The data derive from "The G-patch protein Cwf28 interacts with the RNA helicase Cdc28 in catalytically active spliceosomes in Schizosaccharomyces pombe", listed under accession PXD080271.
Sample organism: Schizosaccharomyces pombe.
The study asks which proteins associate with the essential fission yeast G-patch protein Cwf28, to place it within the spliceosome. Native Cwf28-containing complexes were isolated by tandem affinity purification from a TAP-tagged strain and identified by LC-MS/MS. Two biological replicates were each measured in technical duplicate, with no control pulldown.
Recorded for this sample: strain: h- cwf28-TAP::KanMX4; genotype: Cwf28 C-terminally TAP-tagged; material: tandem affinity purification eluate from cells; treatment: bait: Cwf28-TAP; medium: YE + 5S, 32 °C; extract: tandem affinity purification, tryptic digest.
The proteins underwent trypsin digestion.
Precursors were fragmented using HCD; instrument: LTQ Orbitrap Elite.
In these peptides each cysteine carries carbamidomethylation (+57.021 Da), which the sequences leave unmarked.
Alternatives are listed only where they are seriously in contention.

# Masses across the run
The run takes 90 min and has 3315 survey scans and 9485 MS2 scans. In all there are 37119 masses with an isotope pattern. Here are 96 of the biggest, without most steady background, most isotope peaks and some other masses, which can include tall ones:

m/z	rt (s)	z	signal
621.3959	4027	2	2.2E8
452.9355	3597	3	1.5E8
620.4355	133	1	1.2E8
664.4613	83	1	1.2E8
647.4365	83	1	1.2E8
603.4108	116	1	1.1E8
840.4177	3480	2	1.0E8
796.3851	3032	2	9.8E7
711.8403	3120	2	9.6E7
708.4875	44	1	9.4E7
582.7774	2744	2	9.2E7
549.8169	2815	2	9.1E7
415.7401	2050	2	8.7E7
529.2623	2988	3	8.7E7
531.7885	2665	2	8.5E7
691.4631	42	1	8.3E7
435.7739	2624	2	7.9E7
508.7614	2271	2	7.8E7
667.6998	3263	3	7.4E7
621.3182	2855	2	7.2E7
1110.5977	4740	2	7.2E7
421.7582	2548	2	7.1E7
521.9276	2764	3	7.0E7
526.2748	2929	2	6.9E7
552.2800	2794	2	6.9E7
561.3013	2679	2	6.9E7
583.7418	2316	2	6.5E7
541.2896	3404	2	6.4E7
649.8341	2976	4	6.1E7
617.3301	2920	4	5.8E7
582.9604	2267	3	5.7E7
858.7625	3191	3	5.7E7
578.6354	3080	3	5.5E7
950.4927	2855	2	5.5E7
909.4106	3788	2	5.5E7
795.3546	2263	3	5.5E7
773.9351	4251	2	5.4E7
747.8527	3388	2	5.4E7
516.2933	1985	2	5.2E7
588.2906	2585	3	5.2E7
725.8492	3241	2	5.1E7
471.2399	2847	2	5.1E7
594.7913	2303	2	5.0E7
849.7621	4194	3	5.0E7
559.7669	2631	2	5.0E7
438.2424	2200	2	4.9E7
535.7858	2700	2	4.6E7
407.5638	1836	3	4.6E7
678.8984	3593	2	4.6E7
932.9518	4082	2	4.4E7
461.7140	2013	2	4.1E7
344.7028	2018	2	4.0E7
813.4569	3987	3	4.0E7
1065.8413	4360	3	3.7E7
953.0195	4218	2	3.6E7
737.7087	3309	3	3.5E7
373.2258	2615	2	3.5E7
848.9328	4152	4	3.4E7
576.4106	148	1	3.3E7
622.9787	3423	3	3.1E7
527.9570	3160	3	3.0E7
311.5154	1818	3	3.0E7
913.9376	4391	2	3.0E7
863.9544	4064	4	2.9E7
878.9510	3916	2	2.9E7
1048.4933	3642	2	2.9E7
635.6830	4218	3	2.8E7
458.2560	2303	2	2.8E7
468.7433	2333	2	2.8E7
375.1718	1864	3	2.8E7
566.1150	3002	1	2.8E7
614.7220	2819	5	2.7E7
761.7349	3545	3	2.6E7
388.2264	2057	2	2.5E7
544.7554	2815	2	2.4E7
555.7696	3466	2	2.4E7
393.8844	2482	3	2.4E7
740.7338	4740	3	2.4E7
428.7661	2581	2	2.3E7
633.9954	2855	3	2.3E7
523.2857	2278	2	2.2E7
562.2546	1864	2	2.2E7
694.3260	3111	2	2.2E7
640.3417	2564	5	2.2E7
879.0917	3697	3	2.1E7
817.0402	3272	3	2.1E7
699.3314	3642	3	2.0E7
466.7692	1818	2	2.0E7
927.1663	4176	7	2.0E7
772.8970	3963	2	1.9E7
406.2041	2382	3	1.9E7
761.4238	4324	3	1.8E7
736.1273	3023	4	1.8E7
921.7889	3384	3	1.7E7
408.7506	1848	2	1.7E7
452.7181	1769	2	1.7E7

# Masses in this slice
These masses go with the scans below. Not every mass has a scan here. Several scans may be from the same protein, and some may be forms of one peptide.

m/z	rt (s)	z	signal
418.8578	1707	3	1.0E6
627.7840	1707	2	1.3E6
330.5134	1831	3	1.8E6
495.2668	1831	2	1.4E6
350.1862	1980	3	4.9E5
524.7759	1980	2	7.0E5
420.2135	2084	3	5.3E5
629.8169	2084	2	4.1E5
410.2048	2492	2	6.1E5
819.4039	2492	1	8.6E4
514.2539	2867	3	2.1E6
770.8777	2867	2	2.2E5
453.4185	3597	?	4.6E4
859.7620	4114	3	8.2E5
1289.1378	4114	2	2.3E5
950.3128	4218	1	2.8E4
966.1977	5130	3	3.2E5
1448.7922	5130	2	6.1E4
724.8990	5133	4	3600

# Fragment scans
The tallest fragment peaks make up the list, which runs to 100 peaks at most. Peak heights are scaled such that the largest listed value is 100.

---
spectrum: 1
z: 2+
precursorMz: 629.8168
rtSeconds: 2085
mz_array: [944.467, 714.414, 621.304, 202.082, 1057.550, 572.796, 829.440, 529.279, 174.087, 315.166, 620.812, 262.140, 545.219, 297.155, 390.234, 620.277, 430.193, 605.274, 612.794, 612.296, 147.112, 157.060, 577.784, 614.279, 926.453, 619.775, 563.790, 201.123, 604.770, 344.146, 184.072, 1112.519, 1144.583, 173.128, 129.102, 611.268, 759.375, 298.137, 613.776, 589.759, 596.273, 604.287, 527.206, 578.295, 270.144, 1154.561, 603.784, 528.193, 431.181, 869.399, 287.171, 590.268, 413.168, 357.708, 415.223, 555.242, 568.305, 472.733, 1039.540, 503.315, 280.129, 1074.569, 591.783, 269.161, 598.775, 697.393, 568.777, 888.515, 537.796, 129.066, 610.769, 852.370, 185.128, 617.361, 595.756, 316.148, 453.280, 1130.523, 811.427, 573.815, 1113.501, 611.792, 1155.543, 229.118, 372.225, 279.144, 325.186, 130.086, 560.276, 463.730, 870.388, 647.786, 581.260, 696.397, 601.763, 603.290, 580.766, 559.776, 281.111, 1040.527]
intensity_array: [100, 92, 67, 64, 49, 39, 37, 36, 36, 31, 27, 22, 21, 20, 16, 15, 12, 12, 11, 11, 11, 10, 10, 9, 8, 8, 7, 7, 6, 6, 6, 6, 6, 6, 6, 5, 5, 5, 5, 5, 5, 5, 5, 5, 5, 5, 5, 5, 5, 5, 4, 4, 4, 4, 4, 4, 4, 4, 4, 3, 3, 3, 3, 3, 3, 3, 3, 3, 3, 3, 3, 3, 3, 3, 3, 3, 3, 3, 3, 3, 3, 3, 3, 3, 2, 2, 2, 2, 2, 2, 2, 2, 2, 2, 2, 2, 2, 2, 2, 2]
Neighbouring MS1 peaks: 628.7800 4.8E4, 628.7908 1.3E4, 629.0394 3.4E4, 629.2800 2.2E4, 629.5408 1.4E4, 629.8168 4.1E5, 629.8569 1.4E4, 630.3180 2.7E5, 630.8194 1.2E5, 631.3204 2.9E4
Match: NSLDDPNLKDK (prob. 99%)
Peak annotations:
944.467  y8
714.414  y6
621.304  precursor-NH3²⁺
202.082  b2
1057.550  y9
572.796  y10²⁺
829.440  y7
529.279  y9²⁺
174.087  a2
315.166  b3
620.812  precursor-H2O²⁺
262.140  y2
545.219  b5
297.155  b3-H2O
390.234  y3
430.193  b4
147.112  y1
926.453  y8-H2O
563.790  y10-H2O²⁺
201.123  int SL
344.146  int LDD
184.072  b2-H2O
1112.519  b10
1144.583  y10
173.128  int SL-CO
129.102  y1-H2O
298.137  b3-NH3
527.206  b5-H2O
528.193  b5-NH3
869.399  b8
287.171  a3
413.168  b4-NH3
357.708  y6²⁺
415.223  y7²⁺
568.305  int PNLKD
472.733  y8²⁺
1039.540  y9-H2O
503.315  y4
697.393  y6-NH3
852.370  b8-NH3
617.361  y5
316.148  int SLD
453.280  int PNLK
811.427  y7-H2O
229.118  int LD
372.225  y3-H2O
325.186  int PNL
130.086  y1-NH3
463.730  y8-H2O²⁺
696.397  y6-H2O
1040.527  y9-NH3

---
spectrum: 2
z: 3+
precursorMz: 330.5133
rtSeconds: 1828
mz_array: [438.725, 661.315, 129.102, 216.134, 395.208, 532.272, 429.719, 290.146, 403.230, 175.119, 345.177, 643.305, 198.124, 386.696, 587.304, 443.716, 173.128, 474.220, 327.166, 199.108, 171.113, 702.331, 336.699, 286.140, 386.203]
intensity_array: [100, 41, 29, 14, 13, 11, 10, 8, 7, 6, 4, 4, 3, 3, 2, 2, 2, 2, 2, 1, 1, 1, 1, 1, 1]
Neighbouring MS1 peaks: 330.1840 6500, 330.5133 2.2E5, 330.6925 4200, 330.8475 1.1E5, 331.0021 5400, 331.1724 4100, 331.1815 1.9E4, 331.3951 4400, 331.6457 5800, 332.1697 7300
Match: LSKEEIDR (prob. 99%)
Peak annotations:
438.725  y7²⁺
661.315  y5
216.134  int SK
395.208  y6²⁺
532.272  y4
429.719  y7-H2O²⁺
290.146  y2
403.230  y3
175.119  y1
345.177  int SKE
643.305  y5-H2O
198.124  int SK-H2O
386.696  y6-NH3²⁺
587.304  b5
173.128  a2
474.220  int SKEE
327.166  int SKE-H2O
386.203  y3-NH3

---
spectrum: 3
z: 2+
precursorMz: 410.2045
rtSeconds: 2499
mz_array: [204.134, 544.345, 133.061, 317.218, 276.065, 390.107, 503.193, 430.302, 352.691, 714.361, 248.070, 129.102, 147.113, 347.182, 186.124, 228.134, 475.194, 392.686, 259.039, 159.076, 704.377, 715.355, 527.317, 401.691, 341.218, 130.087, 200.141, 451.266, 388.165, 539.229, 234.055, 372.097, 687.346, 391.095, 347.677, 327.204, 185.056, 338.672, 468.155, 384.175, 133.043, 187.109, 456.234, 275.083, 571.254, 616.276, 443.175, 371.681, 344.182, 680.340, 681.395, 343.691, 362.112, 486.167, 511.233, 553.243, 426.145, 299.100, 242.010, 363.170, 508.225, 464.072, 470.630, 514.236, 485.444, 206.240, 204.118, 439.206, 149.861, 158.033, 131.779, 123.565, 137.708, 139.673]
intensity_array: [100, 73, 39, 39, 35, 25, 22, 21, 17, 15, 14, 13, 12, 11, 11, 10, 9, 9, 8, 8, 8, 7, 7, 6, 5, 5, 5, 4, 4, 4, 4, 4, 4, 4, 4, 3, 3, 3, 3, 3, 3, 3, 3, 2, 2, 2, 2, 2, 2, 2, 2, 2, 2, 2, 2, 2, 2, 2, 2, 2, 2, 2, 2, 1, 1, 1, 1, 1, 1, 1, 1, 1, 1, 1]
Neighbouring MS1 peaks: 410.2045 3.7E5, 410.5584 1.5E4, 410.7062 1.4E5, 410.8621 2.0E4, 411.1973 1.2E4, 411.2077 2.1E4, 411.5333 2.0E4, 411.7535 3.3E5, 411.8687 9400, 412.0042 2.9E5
Match: DCNLLGK (prob. 99%)
Peak annotations:
204.134  y2
544.345  y5
317.218  y3
276.065  b2
390.107  b3
503.193  b4
430.302  y4
352.691  y6²⁺
248.070  a2
129.102  y1-H2O
147.113  y1
186.124  y2-H2O
228.134  int NL
475.194  a4
704.377  y6
527.317  y5-NH3
401.691  precursor-NH3²⁺
341.218  int NLL
130.087  y1-NH3
200.141  int NL-CO
388.165  int CNL
372.097  b3-H2O
687.346  y6-NH3
133.043  immonium C(cam)
187.109  y2-NH3
275.083  int CN
616.276  b5
344.182  y6-NH3²⁺
362.112  a3
486.167  b4-NH3

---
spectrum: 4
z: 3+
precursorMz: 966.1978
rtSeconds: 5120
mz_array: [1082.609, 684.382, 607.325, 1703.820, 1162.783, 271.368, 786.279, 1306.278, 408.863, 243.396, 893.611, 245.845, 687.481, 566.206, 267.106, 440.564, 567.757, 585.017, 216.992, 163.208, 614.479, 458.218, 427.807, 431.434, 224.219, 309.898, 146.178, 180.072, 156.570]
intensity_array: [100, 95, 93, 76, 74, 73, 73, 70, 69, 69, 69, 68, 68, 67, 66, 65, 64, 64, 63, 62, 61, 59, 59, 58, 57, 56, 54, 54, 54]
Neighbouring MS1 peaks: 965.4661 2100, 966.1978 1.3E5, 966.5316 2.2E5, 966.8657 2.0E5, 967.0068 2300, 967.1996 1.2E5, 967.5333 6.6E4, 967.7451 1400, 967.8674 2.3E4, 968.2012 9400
Match: TQDLLLLDVAPLSMGIETAGGVMTPLIK (prob. 60%); anything else (prob. 40%)
Peak annotations:
1082.609  b10
684.382  b6
458.218  b4

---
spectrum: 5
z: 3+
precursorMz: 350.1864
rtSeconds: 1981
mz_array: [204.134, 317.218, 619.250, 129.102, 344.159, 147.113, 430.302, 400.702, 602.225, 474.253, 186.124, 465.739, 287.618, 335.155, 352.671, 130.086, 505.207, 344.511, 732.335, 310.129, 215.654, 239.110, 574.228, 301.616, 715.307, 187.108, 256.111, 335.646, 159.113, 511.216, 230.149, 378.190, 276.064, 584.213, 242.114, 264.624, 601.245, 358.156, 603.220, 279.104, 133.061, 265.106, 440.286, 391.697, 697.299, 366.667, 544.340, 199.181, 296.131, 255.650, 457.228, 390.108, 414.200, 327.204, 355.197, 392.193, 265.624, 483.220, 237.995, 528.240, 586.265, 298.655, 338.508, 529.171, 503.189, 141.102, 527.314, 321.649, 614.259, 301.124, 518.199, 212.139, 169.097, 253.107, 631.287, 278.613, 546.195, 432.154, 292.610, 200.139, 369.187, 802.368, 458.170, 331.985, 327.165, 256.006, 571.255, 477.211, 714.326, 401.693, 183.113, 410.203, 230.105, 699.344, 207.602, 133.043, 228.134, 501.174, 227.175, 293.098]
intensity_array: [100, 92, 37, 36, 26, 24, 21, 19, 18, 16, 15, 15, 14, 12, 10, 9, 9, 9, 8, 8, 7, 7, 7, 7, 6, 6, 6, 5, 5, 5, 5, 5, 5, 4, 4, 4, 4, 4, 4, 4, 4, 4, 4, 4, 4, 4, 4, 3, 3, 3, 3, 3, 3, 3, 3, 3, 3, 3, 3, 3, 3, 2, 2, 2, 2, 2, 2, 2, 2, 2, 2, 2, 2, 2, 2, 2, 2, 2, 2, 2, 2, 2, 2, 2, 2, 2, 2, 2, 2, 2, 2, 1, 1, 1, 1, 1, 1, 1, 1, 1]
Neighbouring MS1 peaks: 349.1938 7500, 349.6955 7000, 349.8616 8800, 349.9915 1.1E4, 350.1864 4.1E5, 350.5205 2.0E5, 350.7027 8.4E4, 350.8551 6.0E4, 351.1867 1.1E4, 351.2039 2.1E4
Compared with scan 3, this peptide measures about 229.14 Da heavier. Recurring here: that scan's y1, y2, y3, y4 and y5. Shifted by that mass: scan 3's b2 to 505.207 (b4 here), b3 to 619.250 (b5 here), b4 to 732.335 (b6 here).
Match: TKDCNLLGK (prob. 99%)
Peak annotations:
204.134  y2
317.218  y3
619.250  b5
129.102  y1-H2O
147.113  y1
430.302  y4
602.225  b5-NH3
474.253  y8²⁺
186.124  y2-H2O
465.739  y8-NH3²⁺
130.086  y1-NH3
505.207  b4
344.511  precursor-NH3³⁺
732.335  b6
310.129  b5²⁺
215.654  y4²⁺
301.616  b5-NH3²⁺
715.307  b6-NH3
187.108  y2-NH3
159.113  y3²⁺
230.149  b2
276.064  int DC
601.245  b5-H2O
358.156  b6-NH3²⁺
366.667  b6²⁺
544.340  y5
199.181  int LL-CO
390.108  int DCN
503.189  int DCNL
527.314  y5-NH3
301.124  b5-H2O²⁺
518.199  int KDCN
212.139  b2-H2O
253.107  b4²⁺
200.139  int NL-CO
802.368  y7-NH3
327.165  b3-H2O
477.211  a4
714.326  b6-H2O
401.693  y7-NH3²⁺
410.203  y7²⁺
133.043  immonium C(cam)
228.134  int NL
227.175  int LL

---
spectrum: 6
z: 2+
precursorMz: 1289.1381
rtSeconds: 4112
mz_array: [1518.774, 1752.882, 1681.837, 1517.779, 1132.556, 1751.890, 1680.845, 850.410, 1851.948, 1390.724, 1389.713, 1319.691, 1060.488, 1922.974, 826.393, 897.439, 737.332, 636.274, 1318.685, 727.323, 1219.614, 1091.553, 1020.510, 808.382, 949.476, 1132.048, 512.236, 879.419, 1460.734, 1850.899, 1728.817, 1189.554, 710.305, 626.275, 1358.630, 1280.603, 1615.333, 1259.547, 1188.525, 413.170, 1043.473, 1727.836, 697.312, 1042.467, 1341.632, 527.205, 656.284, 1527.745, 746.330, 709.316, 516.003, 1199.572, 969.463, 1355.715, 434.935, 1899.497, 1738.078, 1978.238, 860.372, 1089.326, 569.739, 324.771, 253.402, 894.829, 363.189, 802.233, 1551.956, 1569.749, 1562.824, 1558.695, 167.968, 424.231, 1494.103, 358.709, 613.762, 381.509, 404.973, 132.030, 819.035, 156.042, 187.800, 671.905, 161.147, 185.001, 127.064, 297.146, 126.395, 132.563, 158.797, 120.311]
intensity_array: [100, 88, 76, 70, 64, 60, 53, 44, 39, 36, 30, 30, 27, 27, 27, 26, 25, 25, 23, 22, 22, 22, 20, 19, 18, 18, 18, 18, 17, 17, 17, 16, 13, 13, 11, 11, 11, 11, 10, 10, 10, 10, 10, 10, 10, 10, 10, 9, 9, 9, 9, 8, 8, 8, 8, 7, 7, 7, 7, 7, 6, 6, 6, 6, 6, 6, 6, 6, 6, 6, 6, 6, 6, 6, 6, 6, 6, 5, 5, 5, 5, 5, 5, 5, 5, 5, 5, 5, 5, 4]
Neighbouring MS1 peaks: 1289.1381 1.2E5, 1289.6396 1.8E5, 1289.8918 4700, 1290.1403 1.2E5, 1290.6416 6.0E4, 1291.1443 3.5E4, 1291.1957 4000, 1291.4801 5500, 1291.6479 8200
Match: SINPDEAVAYGAAVQAAVLTGDTSEK (prob. 99%)
Peak annotations:
1518.774  y16 iso1
1752.882  y18 iso1
1681.837  y17 iso1
1517.779  y16
1751.890  y18
1680.845  y17
850.410  y8
1390.724  y14 iso1
1389.713  y14
1319.691  y13 iso1
1060.488  b10
826.393  b8
897.439  b9
737.332  y7
636.274  y6
1318.685  y13
727.323  b7
1219.614  y12
1091.553  y11
1020.510  y10
808.382  b8-H2O
949.476  y9
1132.048  y23²⁺
512.236  int PDEAV
879.419  b9-H2O
1460.734  y15
710.305  b7-NH3
1280.603  precursor-NH3²⁺
1043.473  b10-NH3
1727.836  b18
1042.467  b10-H2O
1341.632  b14-NH3
656.284  b6
709.316  b7-H2O
363.189  y3

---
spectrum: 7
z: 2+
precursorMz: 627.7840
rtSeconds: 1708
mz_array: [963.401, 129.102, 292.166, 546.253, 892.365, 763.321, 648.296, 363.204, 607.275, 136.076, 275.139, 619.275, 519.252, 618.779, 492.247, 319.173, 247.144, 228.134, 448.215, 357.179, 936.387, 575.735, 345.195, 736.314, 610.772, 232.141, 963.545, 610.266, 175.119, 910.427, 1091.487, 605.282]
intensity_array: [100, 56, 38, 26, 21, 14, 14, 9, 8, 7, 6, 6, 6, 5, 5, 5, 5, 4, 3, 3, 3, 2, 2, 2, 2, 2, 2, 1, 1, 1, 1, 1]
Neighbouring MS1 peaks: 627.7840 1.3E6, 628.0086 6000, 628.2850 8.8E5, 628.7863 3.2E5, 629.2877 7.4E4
Match: YKAEDEAESGR (prob. 99%)
Peak annotations:
963.401  y9
292.166  b2
546.253  y10²⁺
892.365  y8
763.321  y7
648.296  y6
363.204  b3
607.275  b5
136.076  immonium Y
275.139  b2-NH3
619.275  precursor-NH3²⁺
519.252  y5
618.779  precursor-H2O²⁺
492.247  b4
319.173  y3
448.215  y4
936.387  b8
345.195  b3-H2O
736.314  b6
232.141  y2
175.119  y1
1091.487  y10

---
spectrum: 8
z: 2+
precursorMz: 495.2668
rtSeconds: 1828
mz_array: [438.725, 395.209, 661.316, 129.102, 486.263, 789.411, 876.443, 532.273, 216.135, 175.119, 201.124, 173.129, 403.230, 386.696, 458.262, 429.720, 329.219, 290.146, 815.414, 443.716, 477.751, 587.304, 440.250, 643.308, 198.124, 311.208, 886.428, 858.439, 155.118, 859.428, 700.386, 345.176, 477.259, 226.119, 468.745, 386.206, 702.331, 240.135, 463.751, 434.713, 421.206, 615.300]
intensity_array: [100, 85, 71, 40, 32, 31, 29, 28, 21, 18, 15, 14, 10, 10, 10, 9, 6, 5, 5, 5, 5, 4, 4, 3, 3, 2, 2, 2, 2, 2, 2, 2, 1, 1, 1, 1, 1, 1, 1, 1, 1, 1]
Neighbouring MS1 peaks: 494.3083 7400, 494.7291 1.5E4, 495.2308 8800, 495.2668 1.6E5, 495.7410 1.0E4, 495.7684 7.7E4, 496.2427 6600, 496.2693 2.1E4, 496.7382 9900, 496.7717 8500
Same neutral mass as scan 2, in a different charge state and at about the same time. Shared peaks include that scan's b5, y1, y2, y3, y4, y5, y6²⁺ and y7²⁺.
Match: LSKEEIDR (prob. 99%)
Peak annotations:
438.725  y7²⁺
395.209  y6²⁺
661.316  y5
486.263  precursor-H2O²⁺
789.411  y6
876.443  y7
532.273  y4
216.135  int SK
175.119  y1
201.124  b2
173.129  a2
403.230  y3
386.696  y6-NH3²⁺
458.262  b4
429.720  y7-H2O²⁺
329.219  b3
290.146  y2
815.414  b7
587.304  b5
440.250  b4-H2O
643.308  y5-H2O
198.124  int SK-H2O
311.208  b3-H2O
858.439  y7-H2O
700.386  b6
345.176  int SKE
386.206  y3-NH3

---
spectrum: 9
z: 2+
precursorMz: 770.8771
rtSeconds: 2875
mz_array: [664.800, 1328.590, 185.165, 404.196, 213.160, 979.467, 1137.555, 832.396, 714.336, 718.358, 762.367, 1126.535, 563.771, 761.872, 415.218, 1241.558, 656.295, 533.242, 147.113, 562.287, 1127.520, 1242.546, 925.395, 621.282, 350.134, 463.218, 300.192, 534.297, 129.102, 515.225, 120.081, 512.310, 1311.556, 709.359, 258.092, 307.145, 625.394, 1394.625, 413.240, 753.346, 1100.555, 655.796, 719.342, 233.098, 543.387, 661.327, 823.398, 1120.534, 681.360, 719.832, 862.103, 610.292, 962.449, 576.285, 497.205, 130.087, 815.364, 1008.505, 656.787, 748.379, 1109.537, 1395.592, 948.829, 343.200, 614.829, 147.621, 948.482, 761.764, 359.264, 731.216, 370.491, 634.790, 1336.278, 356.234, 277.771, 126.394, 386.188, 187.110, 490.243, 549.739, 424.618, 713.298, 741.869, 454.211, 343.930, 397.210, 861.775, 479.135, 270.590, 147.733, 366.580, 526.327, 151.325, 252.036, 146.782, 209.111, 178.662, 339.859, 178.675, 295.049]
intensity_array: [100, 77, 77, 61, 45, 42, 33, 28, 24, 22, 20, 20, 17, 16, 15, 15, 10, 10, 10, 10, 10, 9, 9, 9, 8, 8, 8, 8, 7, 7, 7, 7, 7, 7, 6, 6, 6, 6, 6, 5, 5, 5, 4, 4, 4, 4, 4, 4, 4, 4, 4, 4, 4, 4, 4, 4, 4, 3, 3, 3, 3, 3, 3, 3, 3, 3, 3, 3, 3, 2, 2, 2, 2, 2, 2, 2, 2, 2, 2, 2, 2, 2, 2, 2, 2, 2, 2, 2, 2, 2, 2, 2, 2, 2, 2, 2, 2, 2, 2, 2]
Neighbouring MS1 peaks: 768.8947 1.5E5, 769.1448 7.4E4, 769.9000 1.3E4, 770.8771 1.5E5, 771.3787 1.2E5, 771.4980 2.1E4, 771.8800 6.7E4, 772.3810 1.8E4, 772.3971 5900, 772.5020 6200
Match: LVSDFFNGKEPCK (prob. 99%)
Peak annotations:
664.800  y11²⁺
1328.590  y11
185.165  a2
404.196  y3
213.160  b2
979.467  y8
1137.555  b10
832.396  y7
714.336  y12²⁺
718.358  y6
762.367  precursor-NH3²⁺
1126.535  y9
563.771  y9²⁺
761.872  precursor-H2O²⁺
415.218  b4
1241.558  y10
656.295  y11-NH3²⁺
533.242  y4
147.113  y1
562.287  b5
621.282  y10²⁺
350.134  int SDF
300.192  b3
129.102  y1-H2O
515.225  y4-H2O
120.081  immonium F
1311.556  y11-NH3
709.359  b6
258.092  int PC
307.145  y2
1394.625  b12
655.796  y11-H2O²⁺
661.327  y5
823.398  b7
1120.534  b10-NH3
681.360  a6
962.449  y8-NH3
497.205  int SDFF
130.087  y1-NH3
815.364  y7-NH3
1008.505  b9
386.188  y3-H2O
187.110  int VS
490.243  y8²⁺
397.210  b4-H2O

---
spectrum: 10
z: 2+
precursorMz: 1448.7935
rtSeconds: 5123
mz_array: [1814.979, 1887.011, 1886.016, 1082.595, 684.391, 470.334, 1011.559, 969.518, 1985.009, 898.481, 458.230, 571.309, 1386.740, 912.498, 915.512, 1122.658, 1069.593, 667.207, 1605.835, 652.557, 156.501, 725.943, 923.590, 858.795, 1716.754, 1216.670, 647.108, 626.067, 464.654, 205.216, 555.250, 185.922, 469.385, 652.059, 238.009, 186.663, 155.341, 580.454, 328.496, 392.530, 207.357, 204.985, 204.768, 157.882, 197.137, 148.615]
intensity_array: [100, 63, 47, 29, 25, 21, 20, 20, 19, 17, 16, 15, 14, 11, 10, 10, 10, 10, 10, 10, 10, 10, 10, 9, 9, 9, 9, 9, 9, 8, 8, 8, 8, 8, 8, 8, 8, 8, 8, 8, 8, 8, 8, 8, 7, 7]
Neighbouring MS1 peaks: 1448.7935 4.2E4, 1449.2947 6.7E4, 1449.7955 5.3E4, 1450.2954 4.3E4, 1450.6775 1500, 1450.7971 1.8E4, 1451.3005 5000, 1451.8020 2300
Match: TQDLLLLDVAPLSMGIETAGGVMTPLIK (prob. 90%)
Peak annotations:
1814.979  y18
1887.011  y19 iso1
1886.016  y19
1082.595  b10
684.391  b6
470.334  y4
1011.559  b9
458.230  b4
571.309  b5
1386.740  y14
912.498  b8
1069.593  y11-H2O
1216.670  y12

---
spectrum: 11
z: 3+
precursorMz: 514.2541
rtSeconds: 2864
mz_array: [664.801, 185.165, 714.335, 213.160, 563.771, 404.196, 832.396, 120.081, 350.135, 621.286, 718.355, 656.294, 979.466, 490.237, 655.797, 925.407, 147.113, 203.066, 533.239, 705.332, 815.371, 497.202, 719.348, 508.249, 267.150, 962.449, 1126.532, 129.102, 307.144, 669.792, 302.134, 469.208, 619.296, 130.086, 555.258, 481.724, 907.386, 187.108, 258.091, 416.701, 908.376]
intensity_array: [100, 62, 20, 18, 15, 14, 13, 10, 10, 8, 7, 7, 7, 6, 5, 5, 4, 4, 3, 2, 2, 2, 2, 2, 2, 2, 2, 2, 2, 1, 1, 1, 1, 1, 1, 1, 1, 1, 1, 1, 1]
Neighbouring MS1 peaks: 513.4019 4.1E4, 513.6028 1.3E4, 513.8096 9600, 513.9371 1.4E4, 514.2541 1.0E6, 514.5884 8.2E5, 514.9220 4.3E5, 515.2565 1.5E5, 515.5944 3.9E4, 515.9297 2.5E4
The same neutral mass as scan 9, in a different charge state and at about the same time. The peaks in common include scan 9's y7, y8, y8²⁺, y9, y9²⁺, y10²⁺, y11²⁺ and y12²⁺.
Match: LVSDFFNGKEPCK (prob. 99%)
Peak annotations:
664.801  y11²⁺
185.165  a2
714.335  y12²⁺
213.160  b2
563.771  y9²⁺
404.196  y3
832.396  y7
120.081  immonium F
350.135  int SDF
621.286  y10²⁺
718.355  y6
656.294  y11-NH3²⁺
979.466  y8
490.237  y8²⁺
655.797  y11-H2O²⁺
147.113  y1
203.066  int SD
533.239  y4
705.332  y12-H2O²⁺
815.371  y7-NH3
497.202  int SDFF
508.249  precursor-H2O³⁺
962.449  y8-NH3
1126.532  y9
129.102  y1-H2O
307.144  y2
302.134  int VSD
130.086  y1-NH3
555.258  y9-NH3²⁺
481.724  y8-NH3²⁺
187.108  int VS
258.091  int PC
416.701  y7²⁺

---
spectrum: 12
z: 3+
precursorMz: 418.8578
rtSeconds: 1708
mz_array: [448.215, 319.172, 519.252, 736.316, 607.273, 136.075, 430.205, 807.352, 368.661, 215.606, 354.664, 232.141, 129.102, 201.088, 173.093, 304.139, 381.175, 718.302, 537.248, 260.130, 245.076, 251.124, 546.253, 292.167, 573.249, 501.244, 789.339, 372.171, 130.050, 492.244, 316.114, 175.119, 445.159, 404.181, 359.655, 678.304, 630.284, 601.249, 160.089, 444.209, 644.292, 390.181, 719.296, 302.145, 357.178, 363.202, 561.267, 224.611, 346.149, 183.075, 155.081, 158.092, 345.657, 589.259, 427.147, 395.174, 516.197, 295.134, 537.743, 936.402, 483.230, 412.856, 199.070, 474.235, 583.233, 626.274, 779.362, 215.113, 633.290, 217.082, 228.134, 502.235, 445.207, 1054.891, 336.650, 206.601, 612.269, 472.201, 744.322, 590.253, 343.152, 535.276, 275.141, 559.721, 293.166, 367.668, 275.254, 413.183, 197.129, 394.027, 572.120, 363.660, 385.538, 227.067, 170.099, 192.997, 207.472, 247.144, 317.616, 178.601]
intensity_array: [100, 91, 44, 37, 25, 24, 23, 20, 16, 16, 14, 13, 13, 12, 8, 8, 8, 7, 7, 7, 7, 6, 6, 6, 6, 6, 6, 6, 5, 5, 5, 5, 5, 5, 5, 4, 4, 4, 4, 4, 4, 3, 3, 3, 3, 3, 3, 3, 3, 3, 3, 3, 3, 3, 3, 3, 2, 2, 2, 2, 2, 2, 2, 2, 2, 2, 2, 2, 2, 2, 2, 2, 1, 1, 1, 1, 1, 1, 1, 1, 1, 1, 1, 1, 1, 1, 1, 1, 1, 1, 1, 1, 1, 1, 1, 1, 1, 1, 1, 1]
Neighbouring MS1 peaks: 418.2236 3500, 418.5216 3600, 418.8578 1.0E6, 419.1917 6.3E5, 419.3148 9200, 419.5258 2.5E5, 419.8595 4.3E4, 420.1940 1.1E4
Same neutral mass as scan 7, in a different charge state and at about the same time. The peaks in common include that scan's b6, b8, y1, y2, y3, y4, y5 and y10²⁺.
Match: YKAEDEAESGR (prob. 99%)
Peak annotations:
448.215  y4
319.172  y3
519.252  y5
736.316  b6
607.273  b5
136.075  immonium Y
430.205  y4-H2O
807.352  b7
368.661  b6²⁺
215.606  y4-H2O²⁺
232.141  y2
201.088  int AE
173.093  int AE-CO
304.139  b5²⁺
718.302  b6-H2O
537.248  y10-H2O²⁺
260.130  y5²⁺
245.076  int ED
251.124  y5-H2O²⁺
546.253  y10²⁺
292.167  b2
501.244  y5-H2O
789.339  b7-H2O
492.244  b4
316.114  int AED
175.119  y1
445.159  int AEDE
404.181  b7²⁺
359.655  b6-H2O²⁺
630.284  y6-H2O
160.089  y3²⁺
444.209  int KAED
719.296  b6-NH3
302.145  y3-NH3
363.202  b3
224.611  y4²⁺
183.075  int AE-H2O
158.092  y1-NH3
589.259  b5-H2O
395.174  b7-H2O²⁺
295.134  b5-H2O²⁺
537.743  y10-NH3²⁺
936.402  b8
412.856  precursor-H2O³⁺
199.070  int ES-H2O
474.235  b4-H2O
779.362  a7
215.113  y2-NH3
217.082  int ES
275.141  b2-NH3
413.183  precursor-NH3³⁺
227.067  int ED-H2O

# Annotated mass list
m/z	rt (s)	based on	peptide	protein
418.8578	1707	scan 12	YKAEDEAESGR	ssa2
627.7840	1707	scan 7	YKAEDEAESGR	ssa2
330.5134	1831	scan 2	LSKEEIDR	ssa2 (or a close relative)
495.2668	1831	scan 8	LSKEEIDR	ssa2 (or a close relative)
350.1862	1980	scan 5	TKDCNLLGK	ssa2 (or a close relative)
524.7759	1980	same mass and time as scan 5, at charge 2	TKDCNLLGK	ssa2 (or a close relative)
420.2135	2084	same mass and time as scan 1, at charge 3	NSLDDPNLKDK	ssa2 (or a close relative)
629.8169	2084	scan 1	NSLDDPNLKDK	ssa2 (or a close relative)
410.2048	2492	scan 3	DCNLLGK	ssa2 (or a close relative)
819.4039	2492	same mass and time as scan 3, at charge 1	DCNLLGK	ssa2 (or a close relative)
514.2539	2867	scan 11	LVSDFFNGKEPCK	ssa2 (or a close relative)
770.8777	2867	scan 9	LVSDFFNGKEPCK	ssa2 (or a close relative)
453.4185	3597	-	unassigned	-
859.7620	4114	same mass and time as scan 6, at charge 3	SINPDEAVAYGAAVQAAVLTGDTSEK	ssa2
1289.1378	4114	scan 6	SINPDEAVAYGAAVQAAVLTGDTSEK	ssa2
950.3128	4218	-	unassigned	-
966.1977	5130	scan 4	TQDLLLLDVAPLSMGIETAGGVMTPLIK (uncertain)	ssa2, if the peptide is right
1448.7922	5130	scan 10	TQDLLLLDVAPLSMGIETAGGVMTPLIK	ssa2
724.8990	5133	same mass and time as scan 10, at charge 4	TQDLLLLDVAPLSMGIETAGGVMTPLIK	ssa2

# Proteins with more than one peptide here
- Scans 1, 2, 3, 5, 6, 7, 8, 9, 10, 11 and 12: 8 peptides of Probable heat shock protein ssa2 (ssa2, O59855). These scans cover residues 347-413, 448-456, 508-515, 523-533 and 549-559 of its 647 residues. 5 of the peptides could also come from a close relative. Scan 4 may belong here too.